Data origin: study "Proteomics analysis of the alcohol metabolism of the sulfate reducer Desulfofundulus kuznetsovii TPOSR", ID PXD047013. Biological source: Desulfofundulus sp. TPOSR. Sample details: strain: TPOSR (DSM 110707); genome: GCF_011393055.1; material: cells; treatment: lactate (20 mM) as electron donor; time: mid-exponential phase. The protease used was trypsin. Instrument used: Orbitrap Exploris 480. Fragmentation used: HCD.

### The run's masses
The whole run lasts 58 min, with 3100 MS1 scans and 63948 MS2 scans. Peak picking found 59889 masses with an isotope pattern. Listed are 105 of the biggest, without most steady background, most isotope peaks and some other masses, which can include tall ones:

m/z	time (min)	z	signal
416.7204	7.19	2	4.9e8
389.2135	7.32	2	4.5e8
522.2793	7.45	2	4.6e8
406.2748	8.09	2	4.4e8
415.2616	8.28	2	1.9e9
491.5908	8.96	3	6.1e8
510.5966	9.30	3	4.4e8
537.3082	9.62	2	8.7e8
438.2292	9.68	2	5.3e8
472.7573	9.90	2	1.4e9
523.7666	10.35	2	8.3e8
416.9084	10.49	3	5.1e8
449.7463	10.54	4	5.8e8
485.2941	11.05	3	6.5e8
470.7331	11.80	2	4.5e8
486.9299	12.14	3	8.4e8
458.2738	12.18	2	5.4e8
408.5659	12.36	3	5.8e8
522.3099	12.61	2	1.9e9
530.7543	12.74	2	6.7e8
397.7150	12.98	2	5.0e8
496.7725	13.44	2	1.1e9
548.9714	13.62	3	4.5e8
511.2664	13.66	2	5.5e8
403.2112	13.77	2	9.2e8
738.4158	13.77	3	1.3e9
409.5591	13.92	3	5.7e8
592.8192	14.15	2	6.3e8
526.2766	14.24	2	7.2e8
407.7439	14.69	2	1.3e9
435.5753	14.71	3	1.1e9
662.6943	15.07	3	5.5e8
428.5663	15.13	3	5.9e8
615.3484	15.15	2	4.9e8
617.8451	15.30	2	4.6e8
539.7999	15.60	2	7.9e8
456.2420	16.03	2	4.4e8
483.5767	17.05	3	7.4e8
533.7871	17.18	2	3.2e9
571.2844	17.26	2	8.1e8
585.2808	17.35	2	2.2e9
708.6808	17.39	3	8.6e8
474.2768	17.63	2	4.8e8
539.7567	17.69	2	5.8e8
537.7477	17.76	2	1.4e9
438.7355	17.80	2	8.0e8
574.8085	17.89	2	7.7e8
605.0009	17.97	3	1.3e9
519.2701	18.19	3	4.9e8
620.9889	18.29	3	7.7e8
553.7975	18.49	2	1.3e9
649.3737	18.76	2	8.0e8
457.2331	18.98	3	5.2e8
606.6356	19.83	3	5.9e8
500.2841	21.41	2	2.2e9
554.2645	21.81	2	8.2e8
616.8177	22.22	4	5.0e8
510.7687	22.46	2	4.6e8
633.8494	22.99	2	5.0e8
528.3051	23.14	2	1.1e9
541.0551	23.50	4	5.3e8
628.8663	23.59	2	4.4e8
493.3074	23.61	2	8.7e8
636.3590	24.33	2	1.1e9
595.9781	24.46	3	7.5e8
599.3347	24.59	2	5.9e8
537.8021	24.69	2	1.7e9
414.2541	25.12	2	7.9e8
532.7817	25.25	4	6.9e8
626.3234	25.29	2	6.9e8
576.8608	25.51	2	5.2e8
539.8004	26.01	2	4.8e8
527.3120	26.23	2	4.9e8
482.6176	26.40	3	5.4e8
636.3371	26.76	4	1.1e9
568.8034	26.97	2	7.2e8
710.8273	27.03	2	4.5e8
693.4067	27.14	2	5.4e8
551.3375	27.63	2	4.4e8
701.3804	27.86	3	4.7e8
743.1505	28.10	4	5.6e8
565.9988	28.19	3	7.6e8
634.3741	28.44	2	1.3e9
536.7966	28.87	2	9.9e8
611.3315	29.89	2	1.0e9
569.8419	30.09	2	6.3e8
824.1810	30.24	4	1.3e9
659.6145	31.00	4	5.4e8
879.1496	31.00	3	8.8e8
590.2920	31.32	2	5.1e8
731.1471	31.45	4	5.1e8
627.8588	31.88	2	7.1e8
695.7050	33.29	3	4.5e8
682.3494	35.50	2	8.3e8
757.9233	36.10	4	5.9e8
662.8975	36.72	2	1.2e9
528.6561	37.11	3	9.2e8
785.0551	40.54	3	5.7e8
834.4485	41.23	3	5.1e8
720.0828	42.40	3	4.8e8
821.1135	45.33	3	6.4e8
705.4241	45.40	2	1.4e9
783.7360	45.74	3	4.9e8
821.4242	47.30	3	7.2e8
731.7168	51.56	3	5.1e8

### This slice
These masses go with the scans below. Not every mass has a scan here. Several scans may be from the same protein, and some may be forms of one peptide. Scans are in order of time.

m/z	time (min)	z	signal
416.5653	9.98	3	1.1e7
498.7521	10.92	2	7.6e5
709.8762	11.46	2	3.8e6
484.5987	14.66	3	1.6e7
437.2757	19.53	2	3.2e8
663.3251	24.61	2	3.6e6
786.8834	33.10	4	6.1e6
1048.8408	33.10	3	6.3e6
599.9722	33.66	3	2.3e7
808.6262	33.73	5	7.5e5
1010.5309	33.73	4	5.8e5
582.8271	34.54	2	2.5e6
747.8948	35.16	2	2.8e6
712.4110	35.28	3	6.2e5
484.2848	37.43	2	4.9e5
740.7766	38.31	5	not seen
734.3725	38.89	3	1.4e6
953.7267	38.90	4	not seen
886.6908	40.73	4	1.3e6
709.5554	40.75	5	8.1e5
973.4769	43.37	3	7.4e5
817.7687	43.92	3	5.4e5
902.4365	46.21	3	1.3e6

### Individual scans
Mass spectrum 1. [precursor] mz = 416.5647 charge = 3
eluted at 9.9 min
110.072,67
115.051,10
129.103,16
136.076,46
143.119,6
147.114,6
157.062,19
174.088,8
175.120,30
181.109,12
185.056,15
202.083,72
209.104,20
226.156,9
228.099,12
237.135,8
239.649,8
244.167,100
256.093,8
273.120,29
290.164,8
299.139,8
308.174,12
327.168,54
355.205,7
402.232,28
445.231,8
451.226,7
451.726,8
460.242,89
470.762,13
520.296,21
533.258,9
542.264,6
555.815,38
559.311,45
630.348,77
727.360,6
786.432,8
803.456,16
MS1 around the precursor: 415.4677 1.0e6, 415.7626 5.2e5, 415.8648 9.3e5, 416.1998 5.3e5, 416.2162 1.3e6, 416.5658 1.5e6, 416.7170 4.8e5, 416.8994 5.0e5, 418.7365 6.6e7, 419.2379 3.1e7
Labelled peaks:
  110.072 imm(H)
  175.120 y1
  181.109 a2
  209.104 b2
  239.649 y3²⁺
  290.164 b3-H2O
  308.174 b3
  402.232 y6²⁺
  445.231 b4
  470.762 y7²⁺
  520.296 y8²⁺
  555.815 y9²⁺
  786.432 y6-NH3
  803.456 y6
First choice: HAVHPVEFRR (confident, 99%)

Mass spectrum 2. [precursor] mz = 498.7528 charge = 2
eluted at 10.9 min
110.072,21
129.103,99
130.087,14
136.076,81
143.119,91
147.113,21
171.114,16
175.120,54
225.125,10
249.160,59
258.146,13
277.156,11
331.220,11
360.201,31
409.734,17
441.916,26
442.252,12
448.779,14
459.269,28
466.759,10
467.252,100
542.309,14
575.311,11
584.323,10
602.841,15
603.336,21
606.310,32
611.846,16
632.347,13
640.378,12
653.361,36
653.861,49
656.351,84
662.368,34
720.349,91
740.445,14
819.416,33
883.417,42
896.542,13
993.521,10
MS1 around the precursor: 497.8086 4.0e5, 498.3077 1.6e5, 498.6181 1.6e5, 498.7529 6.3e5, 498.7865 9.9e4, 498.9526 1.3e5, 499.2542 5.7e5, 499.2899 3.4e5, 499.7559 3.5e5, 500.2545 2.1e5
Labelled peaks:
  136.076 imm(Y)
  175.120 y1
  249.160 a2
  277.156 b2
  360.201 y3
  459.269 y4
  542.309 y5-CH4SO
  606.310 y5
  656.351 y6-CH4SO
  720.349 y6
  819.416 y7-CH4SO
  883.417 y7
First choice: IYNM(ox)VANR (confident, 99%)

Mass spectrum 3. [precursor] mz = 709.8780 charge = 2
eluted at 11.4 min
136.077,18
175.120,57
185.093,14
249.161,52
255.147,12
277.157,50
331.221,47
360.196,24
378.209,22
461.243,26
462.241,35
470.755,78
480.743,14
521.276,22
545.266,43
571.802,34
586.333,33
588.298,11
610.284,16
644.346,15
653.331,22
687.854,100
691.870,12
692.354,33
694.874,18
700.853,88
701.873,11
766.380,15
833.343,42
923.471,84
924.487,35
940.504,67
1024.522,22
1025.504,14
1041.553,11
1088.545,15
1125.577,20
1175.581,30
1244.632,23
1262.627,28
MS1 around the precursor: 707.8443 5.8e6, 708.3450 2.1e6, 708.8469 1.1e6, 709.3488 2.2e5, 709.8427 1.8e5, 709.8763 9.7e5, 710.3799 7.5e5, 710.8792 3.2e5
Labelled peaks:
  136.077 imm(Y)
  175.120 y1
  185.093 internal SP
  249.161 a2
  277.157 b2
  331.221 y2
  360.196 b3-H2O
  378.209 b3
  461.243 b4-H2O
  462.241 y8-NH3²⁺
  470.755 y8²⁺
  521.276 y9²⁺
  571.802 y10²⁺
  610.284 internal PAQSPE
  644.346 y5
  653.331 y11²⁺
  923.471 y8-NH3
  940.504 y8
  1024.522 y9-NH3
  1041.553 y9
  1088.545 b10
  1125.577 y10-NH3
  1244.632 b11
First choice: LYTTPAQSPERR (confident, 99%)

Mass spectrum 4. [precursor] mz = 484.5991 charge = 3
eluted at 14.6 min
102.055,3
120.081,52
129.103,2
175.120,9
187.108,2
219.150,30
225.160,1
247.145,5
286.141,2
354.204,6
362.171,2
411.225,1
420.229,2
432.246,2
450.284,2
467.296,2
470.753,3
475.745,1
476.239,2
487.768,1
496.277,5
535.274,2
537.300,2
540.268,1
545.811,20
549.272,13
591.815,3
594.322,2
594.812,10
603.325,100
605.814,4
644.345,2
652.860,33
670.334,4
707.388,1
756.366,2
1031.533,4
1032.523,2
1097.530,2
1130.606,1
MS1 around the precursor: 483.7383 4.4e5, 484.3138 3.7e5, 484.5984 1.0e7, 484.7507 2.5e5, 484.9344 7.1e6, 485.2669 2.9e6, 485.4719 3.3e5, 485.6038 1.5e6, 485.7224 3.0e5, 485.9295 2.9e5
Labelled peaks:
  102.055 imm(E)
  120.081 imm(F)
  175.120 y1
  219.150 a2
  247.145 b2
  362.171 b3
  432.246 y6²⁺
  450.284 y3
  487.768 y7-NH3²⁺
  496.277 y7²⁺
  537.300 y8-NH3²⁺
  545.811 y8²⁺
  594.322 y9-H2O²⁺
  594.812 y9-NH3²⁺
  603.325 y9²⁺
  644.345 y10-NH3²⁺
  652.860 y10²⁺
  707.388 y5
First choice: FVDVQRQEFKR (confident, 99%)

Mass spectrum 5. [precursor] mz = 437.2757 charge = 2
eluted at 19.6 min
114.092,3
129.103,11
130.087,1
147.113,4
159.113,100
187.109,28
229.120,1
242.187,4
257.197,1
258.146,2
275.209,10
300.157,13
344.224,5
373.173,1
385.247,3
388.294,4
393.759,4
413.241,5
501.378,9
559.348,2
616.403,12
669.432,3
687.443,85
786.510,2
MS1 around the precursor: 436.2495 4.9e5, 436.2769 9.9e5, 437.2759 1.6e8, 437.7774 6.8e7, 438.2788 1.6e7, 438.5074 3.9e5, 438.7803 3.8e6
Labelled peaks:
  129.103 y1-H2O
  130.087 y1-NH3
  147.113 y1
  159.113 a2
  187.109 b2
  229.120 internal VE
  242.187 internal LK
  257.197 y2-H2O
  258.146 b3
  275.209 y2
  300.157 internal AVE
  344.224 y6²⁺
  388.294 y3
  413.241 internal AVEL
  616.403 y5
  669.432 y6-H2O
  687.443 y6
First choice: VSAVELKK (tentative, 55%) / SVAVELKK (tentative, 40%)
These differ by one swap of neighbours.

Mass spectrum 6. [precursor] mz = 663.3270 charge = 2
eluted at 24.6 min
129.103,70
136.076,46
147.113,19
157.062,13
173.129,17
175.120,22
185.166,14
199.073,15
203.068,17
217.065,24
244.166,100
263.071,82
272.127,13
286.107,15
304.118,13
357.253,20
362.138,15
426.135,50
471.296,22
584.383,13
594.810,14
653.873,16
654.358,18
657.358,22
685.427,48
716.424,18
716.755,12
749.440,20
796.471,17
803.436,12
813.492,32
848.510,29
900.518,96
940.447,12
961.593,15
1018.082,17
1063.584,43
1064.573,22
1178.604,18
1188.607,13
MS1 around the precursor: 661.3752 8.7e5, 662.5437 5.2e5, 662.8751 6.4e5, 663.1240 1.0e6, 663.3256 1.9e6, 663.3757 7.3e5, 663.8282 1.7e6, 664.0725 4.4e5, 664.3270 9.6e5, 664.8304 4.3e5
Labelled peaks:
  129.103 y1-H2O
  136.076 imm(Y)
  147.113 y1
  199.073 b2-CH4SO
  244.166 y2
  263.071 b2
  357.253 y3
  362.138 b3-CH4SO
  426.135 b3
  471.296 y4
  584.383 y5
  685.427 y6
  796.471 y7-NH3
  813.492 y7
  900.518 y8
  1063.584 y9
  1178.604 y10
First choice: M(ox)DYSQTLNLPK (confident, 99%)

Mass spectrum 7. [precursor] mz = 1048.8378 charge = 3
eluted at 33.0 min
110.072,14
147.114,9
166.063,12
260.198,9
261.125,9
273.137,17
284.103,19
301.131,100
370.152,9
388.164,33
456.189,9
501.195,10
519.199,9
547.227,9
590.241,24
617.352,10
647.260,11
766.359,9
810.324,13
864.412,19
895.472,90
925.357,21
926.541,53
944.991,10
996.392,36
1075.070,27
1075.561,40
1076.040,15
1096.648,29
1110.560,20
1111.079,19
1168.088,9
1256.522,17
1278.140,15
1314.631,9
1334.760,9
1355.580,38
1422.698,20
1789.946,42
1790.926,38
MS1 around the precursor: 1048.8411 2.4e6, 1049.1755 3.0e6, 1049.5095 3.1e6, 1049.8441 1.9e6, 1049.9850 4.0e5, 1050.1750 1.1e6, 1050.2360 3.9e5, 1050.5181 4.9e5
Labelled peaks:
  110.072 imm(H)
  147.114 y1
  260.198 y2
  261.125 internal PY
  273.137 a2
  301.131 b2
  370.152 b3-H2O
  388.164 b3
  456.189 internal PGWD
  501.195 b4-H2O
  519.199 b4
  547.227 b10²⁺
  590.241 b5
  617.352 y11²⁺
  647.260 b6
  810.324 b7
  895.472 y16²⁺
  925.357 b8
  926.541 y8
  944.991 y17²⁺
  996.392 b9
  1075.070 y19²⁺
  1096.648 y10
  1110.560 y20²⁺
  1168.088 y21²⁺
  1256.522 b11
  1278.140 y23²⁺
  1334.760 y12
  1355.580 b12
  1422.698 y26²⁺
  1789.946 y16
First choice: YHSMAGYDAPYVPGWDTHGLPIEQQAIK (confident, 99%)

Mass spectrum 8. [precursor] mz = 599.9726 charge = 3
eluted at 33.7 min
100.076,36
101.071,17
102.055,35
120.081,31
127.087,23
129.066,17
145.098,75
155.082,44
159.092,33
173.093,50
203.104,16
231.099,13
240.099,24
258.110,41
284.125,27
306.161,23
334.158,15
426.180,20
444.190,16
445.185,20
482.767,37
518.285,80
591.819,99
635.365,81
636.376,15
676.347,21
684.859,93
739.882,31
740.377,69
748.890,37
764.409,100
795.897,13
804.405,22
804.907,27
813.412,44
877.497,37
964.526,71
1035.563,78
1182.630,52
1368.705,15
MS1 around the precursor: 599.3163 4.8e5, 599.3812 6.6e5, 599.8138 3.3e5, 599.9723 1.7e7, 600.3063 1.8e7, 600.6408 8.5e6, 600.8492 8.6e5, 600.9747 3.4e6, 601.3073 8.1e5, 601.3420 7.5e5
Labelled peaks:
  101.071 imm(Q)
  102.055 imm(E)
  120.081 imm(F)
  145.098 a2
  155.082 b2-H2O
  159.092 imm(W)
  173.093 b2
  203.104 internal TE-CO
  231.099 internal TE
  240.099 internal EQ-H2O
  258.110 internal EQ
  284.125 b3-H2O
  306.161 internal WF-CO
  334.158 internal WF
  426.180 internal EQW-H2O
  444.190 internal EQW
  482.767 y8²⁺
  518.285 y9²⁺
  591.819 y10²⁺
  635.365 y5
  676.347 y11-NH3²⁺
  684.859 y11²⁺
  739.882 y12-H2O²⁺
  740.377 y12-NH3²⁺
  748.890 y12²⁺
  764.409 y6
  804.405 y13-H2O²⁺
  804.907 y13-H2O²⁺ iso1
  813.412 y13²⁺
  877.497 y7
  964.526 y8
  1035.563 y9
  1182.630 y10
  1368.705 y11
First choice: ATEQWFASIEGFRQK (confident, 99%)

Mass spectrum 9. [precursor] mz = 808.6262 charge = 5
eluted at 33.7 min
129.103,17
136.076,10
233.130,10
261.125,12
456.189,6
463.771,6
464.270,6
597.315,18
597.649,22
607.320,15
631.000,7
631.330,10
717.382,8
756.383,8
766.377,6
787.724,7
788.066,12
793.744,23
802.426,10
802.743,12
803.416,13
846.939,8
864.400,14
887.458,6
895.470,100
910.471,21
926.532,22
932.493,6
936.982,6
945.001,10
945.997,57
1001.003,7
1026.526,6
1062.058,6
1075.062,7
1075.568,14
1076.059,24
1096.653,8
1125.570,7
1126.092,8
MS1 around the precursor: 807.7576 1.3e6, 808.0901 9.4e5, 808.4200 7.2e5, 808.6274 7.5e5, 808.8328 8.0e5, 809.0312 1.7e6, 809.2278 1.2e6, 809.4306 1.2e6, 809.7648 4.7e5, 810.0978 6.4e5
Compared with scan 7, the neutral mass is about 894.60 Da heavier. Recurring here: that scan's y8, y10, y16²⁺, y17²⁺ and y19²⁺.
Labelled peaks:
  129.103 y1-H2O
  136.076 imm(Y)
  233.130 internal PY-CO
  261.125 internal PY
  456.189 internal PGWD
  463.771 y8²⁺
  464.270 y8²⁺ iso1
  597.315 y16³⁺
  597.649 y16³⁺ iso1
  607.320 b16³⁺
  631.000 b17³⁺
  631.330 b17³⁺ iso1
  846.939 y15²⁺
  895.470 y16²⁺
  910.471 b16²⁺
  926.532 y8
  936.982 b17-H2O²⁺
  945.001 y17²⁺
  945.997 b17²⁺
  1026.526 y18²⁺
  1075.062 y19²⁺
  1075.568 y19²⁺ iso1
  1076.059 b19²⁺
  1096.653 y10
First choice: VLKDIVVKYHSMAGYDAPYVPGWDTHGLPIEQQAIK (tentative, 60%)

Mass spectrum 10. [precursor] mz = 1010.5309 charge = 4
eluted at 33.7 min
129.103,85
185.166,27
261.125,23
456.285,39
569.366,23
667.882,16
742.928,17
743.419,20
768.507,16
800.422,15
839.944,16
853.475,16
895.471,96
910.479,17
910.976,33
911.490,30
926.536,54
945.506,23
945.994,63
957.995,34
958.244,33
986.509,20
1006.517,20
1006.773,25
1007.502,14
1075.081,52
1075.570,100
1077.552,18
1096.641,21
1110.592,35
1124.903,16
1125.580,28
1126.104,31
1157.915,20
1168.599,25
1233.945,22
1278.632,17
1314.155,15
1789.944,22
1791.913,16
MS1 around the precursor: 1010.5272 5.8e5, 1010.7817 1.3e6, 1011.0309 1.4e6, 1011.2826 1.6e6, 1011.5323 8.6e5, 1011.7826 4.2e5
Against scan 7, this peptide measures about 894.60 Da heavier. Recurring here: that scan's y8, y10, y16, y16²⁺ and y19²⁺.
Labelled peaks:
  129.103 y1-H2O
  185.166 a2
  456.285 b4
  569.366 b5
  667.882 y12²⁺
  742.928 b13²⁺
  895.471 y16²⁺
  910.479 b16²⁺
  910.976 b16²⁺ iso1
  926.536 y8
  945.994 b17²⁺
  1075.081 y19²⁺
  1096.641 y10
  1110.592 y20²⁺
  1125.580 b20²⁺
  1789.944 y16
First choice: VLKDIVVKYHSMAGYDAPYVPGWDTHGLPIEQQAIK (fairly confident, 90%)

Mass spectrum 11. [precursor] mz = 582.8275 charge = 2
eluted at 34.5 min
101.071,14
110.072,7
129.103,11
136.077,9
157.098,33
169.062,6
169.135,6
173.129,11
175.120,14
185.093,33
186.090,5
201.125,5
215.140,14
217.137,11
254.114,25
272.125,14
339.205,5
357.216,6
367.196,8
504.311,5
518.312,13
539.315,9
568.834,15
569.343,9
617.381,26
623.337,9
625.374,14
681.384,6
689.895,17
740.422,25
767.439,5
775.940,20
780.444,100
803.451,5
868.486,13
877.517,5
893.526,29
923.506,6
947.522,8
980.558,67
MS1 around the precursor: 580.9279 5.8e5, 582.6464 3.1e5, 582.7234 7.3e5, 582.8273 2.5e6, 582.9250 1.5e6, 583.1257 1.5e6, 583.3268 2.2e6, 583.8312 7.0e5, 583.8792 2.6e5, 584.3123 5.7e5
Labelled peaks:
  136.077 imm(Y)
  157.098 a2
  173.129 internal SI-CO
  185.093 b2
  201.125 internal SI
  215.140 y2
  254.114 b3-H2O
  272.125 b3
  367.196 b4-H2O
  518.312 y4
  539.315 y9²⁺
  617.381 y5
  780.444 y6
  803.451 b7
  893.526 y7
  980.558 y8
First choice: SPSIYVRFPV (confident, 99%)

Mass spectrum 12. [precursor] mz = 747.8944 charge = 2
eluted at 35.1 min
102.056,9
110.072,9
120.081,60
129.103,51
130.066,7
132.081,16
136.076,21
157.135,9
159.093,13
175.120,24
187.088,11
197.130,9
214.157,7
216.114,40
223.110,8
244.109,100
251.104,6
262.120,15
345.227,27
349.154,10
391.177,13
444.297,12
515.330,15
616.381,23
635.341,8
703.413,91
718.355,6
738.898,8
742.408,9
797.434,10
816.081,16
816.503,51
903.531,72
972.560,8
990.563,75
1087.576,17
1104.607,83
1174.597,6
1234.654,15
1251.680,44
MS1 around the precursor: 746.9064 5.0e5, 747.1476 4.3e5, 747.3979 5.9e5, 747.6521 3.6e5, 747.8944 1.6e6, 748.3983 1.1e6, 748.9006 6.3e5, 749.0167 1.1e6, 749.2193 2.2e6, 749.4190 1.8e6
Labelled peaks:
  120.081 imm(F)
  159.093 imm(W)
  175.120 y1
  216.114 a2
  244.109 b2
  262.120 internal FN
  345.227 y3
  349.154 internal FNS
  391.177 b3
  444.297 y4
  515.330 y5
  616.381 y6
  703.413 y7
  816.503 y8
  903.531 y9
  972.560 y10-H2O
  990.563 y10
  1087.576 y11-NH3
  1104.607 y11
  1234.654 y12-NH3
  1251.680 y12
First choice: GWFNSSLSTAVAVR (confident, 99%)

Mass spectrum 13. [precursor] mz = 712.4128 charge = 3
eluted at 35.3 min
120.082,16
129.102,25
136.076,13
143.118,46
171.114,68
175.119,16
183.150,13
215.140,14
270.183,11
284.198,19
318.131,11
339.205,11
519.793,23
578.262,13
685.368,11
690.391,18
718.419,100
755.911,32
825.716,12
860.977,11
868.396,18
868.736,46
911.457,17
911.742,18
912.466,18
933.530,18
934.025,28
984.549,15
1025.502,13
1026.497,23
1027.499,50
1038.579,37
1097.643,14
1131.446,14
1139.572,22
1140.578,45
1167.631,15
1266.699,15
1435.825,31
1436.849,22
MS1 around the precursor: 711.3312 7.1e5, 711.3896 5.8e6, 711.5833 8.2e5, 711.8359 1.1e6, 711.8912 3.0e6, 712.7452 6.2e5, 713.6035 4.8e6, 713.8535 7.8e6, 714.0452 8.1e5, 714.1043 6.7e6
Labelled peaks:
  129.102 y1-H2O
  143.118 a2
  171.114 b2
  270.183 b3
  284.198 internal LAV
  318.131 internal SET
  339.205 b4-H2O
  718.419 y14²⁺
  933.530 y18²⁺
  934.025 y18²⁺ iso1
  1038.579 b11
  1097.643 y10
  1435.825 y14
First choice: AVVSETIPGLAVVVER(me)APGEK (doubtful, 10%) / AVVSETIPGLAVVVERAPGE(me)K (doubtful, 10%) / AVVSETIPGLAVVVE(me)RAPGEK (doubtful, 10%)
Too few site-determining ions to place the modification firmly.

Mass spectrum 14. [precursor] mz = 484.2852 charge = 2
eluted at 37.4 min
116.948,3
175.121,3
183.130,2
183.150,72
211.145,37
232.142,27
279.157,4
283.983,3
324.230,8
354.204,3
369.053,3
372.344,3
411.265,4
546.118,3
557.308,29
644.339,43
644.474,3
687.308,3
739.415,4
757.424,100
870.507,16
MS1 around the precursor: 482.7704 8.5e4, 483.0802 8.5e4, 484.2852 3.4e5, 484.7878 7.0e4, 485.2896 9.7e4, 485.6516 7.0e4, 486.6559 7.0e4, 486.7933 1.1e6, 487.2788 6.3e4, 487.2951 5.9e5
Labelled peaks:
  175.121 y1
  183.150 a2
  211.145 b2
  232.142 y2
  279.157 y5²⁺
  324.230 b3
  411.265 b4
  557.308 y5
  644.339 y6
  739.415 y7-H2O
  757.424 y7
  870.507 y8
First choice: PILSPIDGR (confident, 99%)

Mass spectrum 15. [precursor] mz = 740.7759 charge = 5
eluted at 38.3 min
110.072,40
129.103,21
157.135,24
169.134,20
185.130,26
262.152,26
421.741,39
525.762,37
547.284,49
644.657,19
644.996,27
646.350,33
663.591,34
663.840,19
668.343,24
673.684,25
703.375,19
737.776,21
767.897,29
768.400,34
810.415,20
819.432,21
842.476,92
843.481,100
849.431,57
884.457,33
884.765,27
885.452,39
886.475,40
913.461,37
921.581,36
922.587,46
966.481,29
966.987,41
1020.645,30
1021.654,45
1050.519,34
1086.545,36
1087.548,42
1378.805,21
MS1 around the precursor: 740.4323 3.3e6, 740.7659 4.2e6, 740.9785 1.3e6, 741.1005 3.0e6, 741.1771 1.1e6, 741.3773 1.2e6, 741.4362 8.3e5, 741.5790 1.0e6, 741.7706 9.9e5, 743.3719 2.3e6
Labelled peaks:
  110.072 imm(H)
  525.762 b9²⁺
  644.657 y17³⁺
  644.996 y17³⁺ iso1
  668.343 b17³⁺
  703.375 y13²⁺
  767.897 y14²⁺
  768.400 y14²⁺ iso1
  810.415 b14-H2O²⁺
  819.432 b14²⁺
  849.431 y15²⁺
  913.461 b8
  966.481 y17²⁺
  966.987 y17²⁺ iso1
  1050.519 b9
First choice: LGVRGDWEHPYLTLMPHYEAAQIGVFGEMARR (tentative, 60%)
Likely also present: ALVGKPELLVLDEPVVGLDSR, charge 3, m/z 740.43; its peaks: b2 185.130, y2 262.152, y5 547.284, y8 842.476, b9 921.581, b10 1020.645, y10 1086.545

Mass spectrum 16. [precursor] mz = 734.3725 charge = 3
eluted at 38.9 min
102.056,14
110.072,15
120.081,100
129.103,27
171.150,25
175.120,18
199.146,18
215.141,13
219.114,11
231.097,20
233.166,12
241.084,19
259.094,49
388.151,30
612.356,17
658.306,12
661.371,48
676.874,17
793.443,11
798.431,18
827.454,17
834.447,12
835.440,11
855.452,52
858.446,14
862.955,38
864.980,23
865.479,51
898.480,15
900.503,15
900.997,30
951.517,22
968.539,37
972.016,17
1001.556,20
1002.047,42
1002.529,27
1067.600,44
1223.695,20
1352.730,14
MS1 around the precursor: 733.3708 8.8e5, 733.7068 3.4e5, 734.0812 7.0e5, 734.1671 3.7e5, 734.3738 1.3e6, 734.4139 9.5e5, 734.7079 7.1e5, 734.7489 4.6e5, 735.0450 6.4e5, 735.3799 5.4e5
Labelled peaks:
  102.056 a1
  110.072 imm(H)
  120.081 imm(F)
  171.150 internal VV-CO
  175.120 y1
  199.146 internal VV
  219.114 internal FA
  231.097 a2
  241.084 b2-H2O
  259.094 b2
  388.151 b3-H2O
  612.356 y11²⁺
  661.371 y5
  676.874 y12²⁺
  798.431 y6
  834.447 y15²⁺
  855.452 y7
  862.955 y16²⁺
  898.480 y17²⁺
  951.517 y8-NH3
  968.539 y8
  972.016 y18²⁺
  1067.600 y9
  1223.695 y11
  1352.730 y12
First choice: EEFAGSDLEGVVLGHPFIER (confident, 99%)

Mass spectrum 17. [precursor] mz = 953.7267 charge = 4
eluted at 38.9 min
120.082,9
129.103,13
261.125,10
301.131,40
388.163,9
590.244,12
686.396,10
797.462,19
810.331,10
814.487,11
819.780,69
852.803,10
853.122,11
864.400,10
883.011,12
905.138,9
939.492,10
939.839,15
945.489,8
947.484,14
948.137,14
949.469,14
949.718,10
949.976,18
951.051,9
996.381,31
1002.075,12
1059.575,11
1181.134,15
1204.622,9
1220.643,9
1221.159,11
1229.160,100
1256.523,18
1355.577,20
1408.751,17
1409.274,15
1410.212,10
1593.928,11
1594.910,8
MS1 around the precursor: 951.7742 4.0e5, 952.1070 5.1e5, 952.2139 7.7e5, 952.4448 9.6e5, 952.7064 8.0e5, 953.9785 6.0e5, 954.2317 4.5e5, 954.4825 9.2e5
Relative to scan 7, this peptide measures about 667.39 Da heavier. Shared peaks include scan 7's b2, b3, b5, b7, b9, b11 and b12. Shifted by that mass, divided by the ion's charge: scan 7's y1 to 814.487 (y7 here), y8 to 1593.928 (y14 here), y11²⁺ to 951.051 (y17²⁺ here), y16²⁺ to 1229.160 (y22²⁺ here), y19²⁺ to 1408.751 (y25²⁺ here).
Labelled peaks:
  261.125 internal PY
  301.131 b2
  388.163 b3
  590.244 b5
  686.396 y6
  797.462 y14²⁺
  810.331 b7
  814.487 y7
  819.780 y22³⁺
  852.803 y23³⁺
  939.492 y25³⁺
  949.469 precursor-NH3⁴⁺
  949.718 precursor-NH3⁴⁺ iso1
  949.976 precursor-NH3⁴⁺ iso2
  951.051 y17²⁺
  996.381 b9
  1220.643 y22-NH3²⁺
  1229.160 y22²⁺
  1256.523 b11
  1355.577 b12
  1408.751 y25²⁺
  1593.928 y14
First choice: YHSMAGYDAPYVPGWDTHGLPIEQQAIKNLGLNR (fairly confident, 90%)

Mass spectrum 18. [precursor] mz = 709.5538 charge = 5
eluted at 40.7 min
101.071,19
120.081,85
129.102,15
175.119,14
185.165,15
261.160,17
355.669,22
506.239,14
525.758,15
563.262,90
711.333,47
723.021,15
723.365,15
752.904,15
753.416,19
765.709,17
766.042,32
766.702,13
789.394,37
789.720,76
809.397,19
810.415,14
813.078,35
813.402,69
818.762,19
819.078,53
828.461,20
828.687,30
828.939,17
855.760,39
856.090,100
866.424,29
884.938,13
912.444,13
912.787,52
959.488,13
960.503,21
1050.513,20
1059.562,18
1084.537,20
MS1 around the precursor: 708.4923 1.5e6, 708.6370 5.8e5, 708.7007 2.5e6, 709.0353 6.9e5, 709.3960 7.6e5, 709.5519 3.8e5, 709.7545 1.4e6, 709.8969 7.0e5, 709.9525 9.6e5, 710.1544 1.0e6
Labelled peaks:
  101.071 imm(Q)
  120.081 imm(F)
  175.119 y1
  355.669 y6²⁺
  506.239 y4
  525.758 b9²⁺
  563.262 y5
  765.709 b19³⁺
  766.042 b19³⁺ iso1
  789.394 b20³⁺
  809.397 y7
  810.415 b14-H2O²⁺
  813.078 b21³⁺
  855.760 b22³⁺
  856.090 b22³⁺ iso1
  866.424 y8
  884.938 b15²⁺
  912.444 b24³⁺
  1050.513 b9
First choice: LGVRGDWEHPYLTLMPHYEAAQIGVFGEMAR (fairly confident, 90%)

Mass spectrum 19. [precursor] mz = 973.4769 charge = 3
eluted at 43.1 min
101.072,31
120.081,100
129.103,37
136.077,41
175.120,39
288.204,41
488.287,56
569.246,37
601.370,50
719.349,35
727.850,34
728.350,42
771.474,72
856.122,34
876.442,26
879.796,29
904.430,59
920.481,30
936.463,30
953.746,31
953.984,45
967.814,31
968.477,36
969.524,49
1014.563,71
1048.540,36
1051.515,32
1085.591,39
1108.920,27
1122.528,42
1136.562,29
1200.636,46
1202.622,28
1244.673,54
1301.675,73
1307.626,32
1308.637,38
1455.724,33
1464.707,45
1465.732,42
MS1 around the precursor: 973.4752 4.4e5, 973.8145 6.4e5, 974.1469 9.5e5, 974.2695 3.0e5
Labelled peaks:
  101.072 imm(Q)
  120.081 imm(F)
  136.077 imm(Y)
  175.120 y1
  288.204 y2
  488.287 y4
  601.370 y5
  719.349 b7
  727.850 b14²⁺
  728.350 b14²⁺ iso1
  771.474 y7
  876.442 a9
  904.430 b9
  967.814 precursor-NH3³⁺
  1014.563 y9
  1051.515 b10
  1085.591 y10
  1122.528 b11
  1200.636 y11
  1301.675 y12
  1307.626 b13
  1308.637 b13 iso1
First choice: GRFTGEAGQFAGQFYTDANEGIIAELR (confident, 99%)

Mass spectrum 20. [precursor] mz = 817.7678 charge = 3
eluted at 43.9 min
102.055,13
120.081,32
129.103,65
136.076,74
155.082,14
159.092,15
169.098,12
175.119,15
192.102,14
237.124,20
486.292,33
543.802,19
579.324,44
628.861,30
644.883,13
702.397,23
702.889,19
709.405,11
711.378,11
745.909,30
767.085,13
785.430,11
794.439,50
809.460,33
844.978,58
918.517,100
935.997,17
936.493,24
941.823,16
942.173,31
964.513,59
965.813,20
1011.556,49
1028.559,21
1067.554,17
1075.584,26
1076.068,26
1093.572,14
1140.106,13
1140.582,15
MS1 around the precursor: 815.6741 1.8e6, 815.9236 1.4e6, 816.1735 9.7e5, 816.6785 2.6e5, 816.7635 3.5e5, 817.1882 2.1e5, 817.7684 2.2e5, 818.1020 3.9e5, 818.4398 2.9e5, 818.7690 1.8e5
Against scan 8, the neutral mass is about 653.39 Da heavier. Moved by the same mass, divided by the ion's charge: that scan's y8²⁺ to 809.460 (y14²⁺ here), y9²⁺ to 844.978 (y15²⁺ here), y10²⁺ to 918.517 (y16²⁺ here), y11²⁺ to 1011.556 (y17²⁺ here), y12²⁺ to 1075.584 (y18²⁺ here).
Labelled peaks:
  102.055 imm(E)
  120.081 imm(F)
  155.082 b2-H2O
  159.092 imm(W)
  175.119 y1
  644.883 y11²⁺
  709.405 y12²⁺
  809.460 y14²⁺
  844.978 y15²⁺
  918.517 y16²⁺
  1011.556 y17²⁺
  1075.584 y18²⁺
  1140.106 y19²⁺
First choice: ATEQWFASIEGFRQKALEAIR (fairly confident, 90%)

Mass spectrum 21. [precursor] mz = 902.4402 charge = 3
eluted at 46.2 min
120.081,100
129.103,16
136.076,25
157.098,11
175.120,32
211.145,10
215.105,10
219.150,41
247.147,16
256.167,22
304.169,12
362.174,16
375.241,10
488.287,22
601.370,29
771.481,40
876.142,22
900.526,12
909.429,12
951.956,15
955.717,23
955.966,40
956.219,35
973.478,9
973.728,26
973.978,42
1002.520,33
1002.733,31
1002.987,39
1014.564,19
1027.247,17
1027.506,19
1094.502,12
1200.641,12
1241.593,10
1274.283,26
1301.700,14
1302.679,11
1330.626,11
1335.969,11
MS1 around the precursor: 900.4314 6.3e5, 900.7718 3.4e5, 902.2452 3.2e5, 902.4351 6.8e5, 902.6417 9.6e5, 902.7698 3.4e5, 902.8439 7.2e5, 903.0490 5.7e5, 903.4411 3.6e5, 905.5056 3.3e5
Against scan 19, this peptide measures about 213.11 Da lighter. Recurring here: scan 19's y1, y4, y5, y7, y9, y11 and y12. Shifted by that mass: that scan's b11 to 909.429 (b9 here), b13 to 1094.502 (b11 here).
Labelled peaks:
  120.081 imm(F)
  136.076 imm(Y)
  175.120 y1
  488.287 y4
  601.370 y5
  771.481 y7
  900.526 y8
  909.429 b9
  1014.564 y9
  1094.502 b11
  1200.641 y11
  1241.593 b12
  1301.700 y12
First choice: FTGEAGQFAGQFYTDANEGIIAELR (fairly confident, 90%)

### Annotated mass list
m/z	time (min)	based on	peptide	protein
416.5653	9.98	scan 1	HAVHPVEFRR	a variant or close relative of ileS
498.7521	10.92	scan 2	IYNM(ox)VANR	ileS
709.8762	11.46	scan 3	LYTTPAQSPERR	ileS
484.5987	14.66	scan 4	FVDVQRQEFKR	ileS
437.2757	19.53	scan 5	VSAVELKK (uncertain)	ileS, if the peptide is right
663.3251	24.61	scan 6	M(ox)DYSQTLNLPK	ileS
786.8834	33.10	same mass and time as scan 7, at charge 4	YHSMAGYDAPYVPGWDTHGLPIEQQAIK	ileS
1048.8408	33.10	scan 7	YHSMAGYDAPYVPGWDTHGLPIEQQAIK	ileS
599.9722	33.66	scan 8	ATEQWFASIEGFRQK	ileS
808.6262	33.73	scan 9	VLKDIVVKYHSMAGYDAPYVPGWDTHGLPIEQQAIK (uncertain)	ileS, if the peptide is right
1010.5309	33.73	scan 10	VLKDIVVKYHSMAGYDAPYVPGWDTHGLPIEQQAIK	ileS
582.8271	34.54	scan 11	SPSIYVRFPV	ileS
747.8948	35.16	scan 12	GWFNSSLSTAVAVR	ileS
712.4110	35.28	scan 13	AVVSETIPGLAVVVER(me)APGEK (only a guess)	ileS, if the peptide is right
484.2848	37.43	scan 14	PILSPIDGR	ileS
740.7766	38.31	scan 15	LGVRGDWEHPYLTLMPHYEAAQIGVFGEMARR (uncertain)	ileS, if the peptide is right
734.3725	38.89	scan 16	EEFAGSDLEGVVLGHPFIER	ileS
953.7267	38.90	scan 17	YHSMAGYDAPYVPGWDTHGLPIEQQAIKNLGLNR	ileS
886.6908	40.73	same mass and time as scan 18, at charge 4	LGVRGDWEHPYLTLMPHYEAAQIGVFGEMAR	ileS
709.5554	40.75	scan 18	LGVRGDWEHPYLTLMPHYEAAQIGVFGEMAR	ileS
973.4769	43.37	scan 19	GRFTGEAGQFAGQFYTDANEGIIAELR	ileS
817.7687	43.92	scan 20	ATEQWFASIEGFRQKALEAIR	ileS
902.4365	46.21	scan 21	FTGEAGQFAGQFYTDANEGIIAELR	ileS

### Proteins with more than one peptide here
- Scans 1, 2, 3, 4, 6, 7, 8, 10, 11, 12, 14, 16, 17, 18, 19, 20 and 21: 17 peptides of Isoleucine--tRNA ligase (ileS, A0A1M6CHS0, Desulfofundulus thermosubterraneus) or of its close relatives. Scans 5, 9, 13 and 15 may belong here too.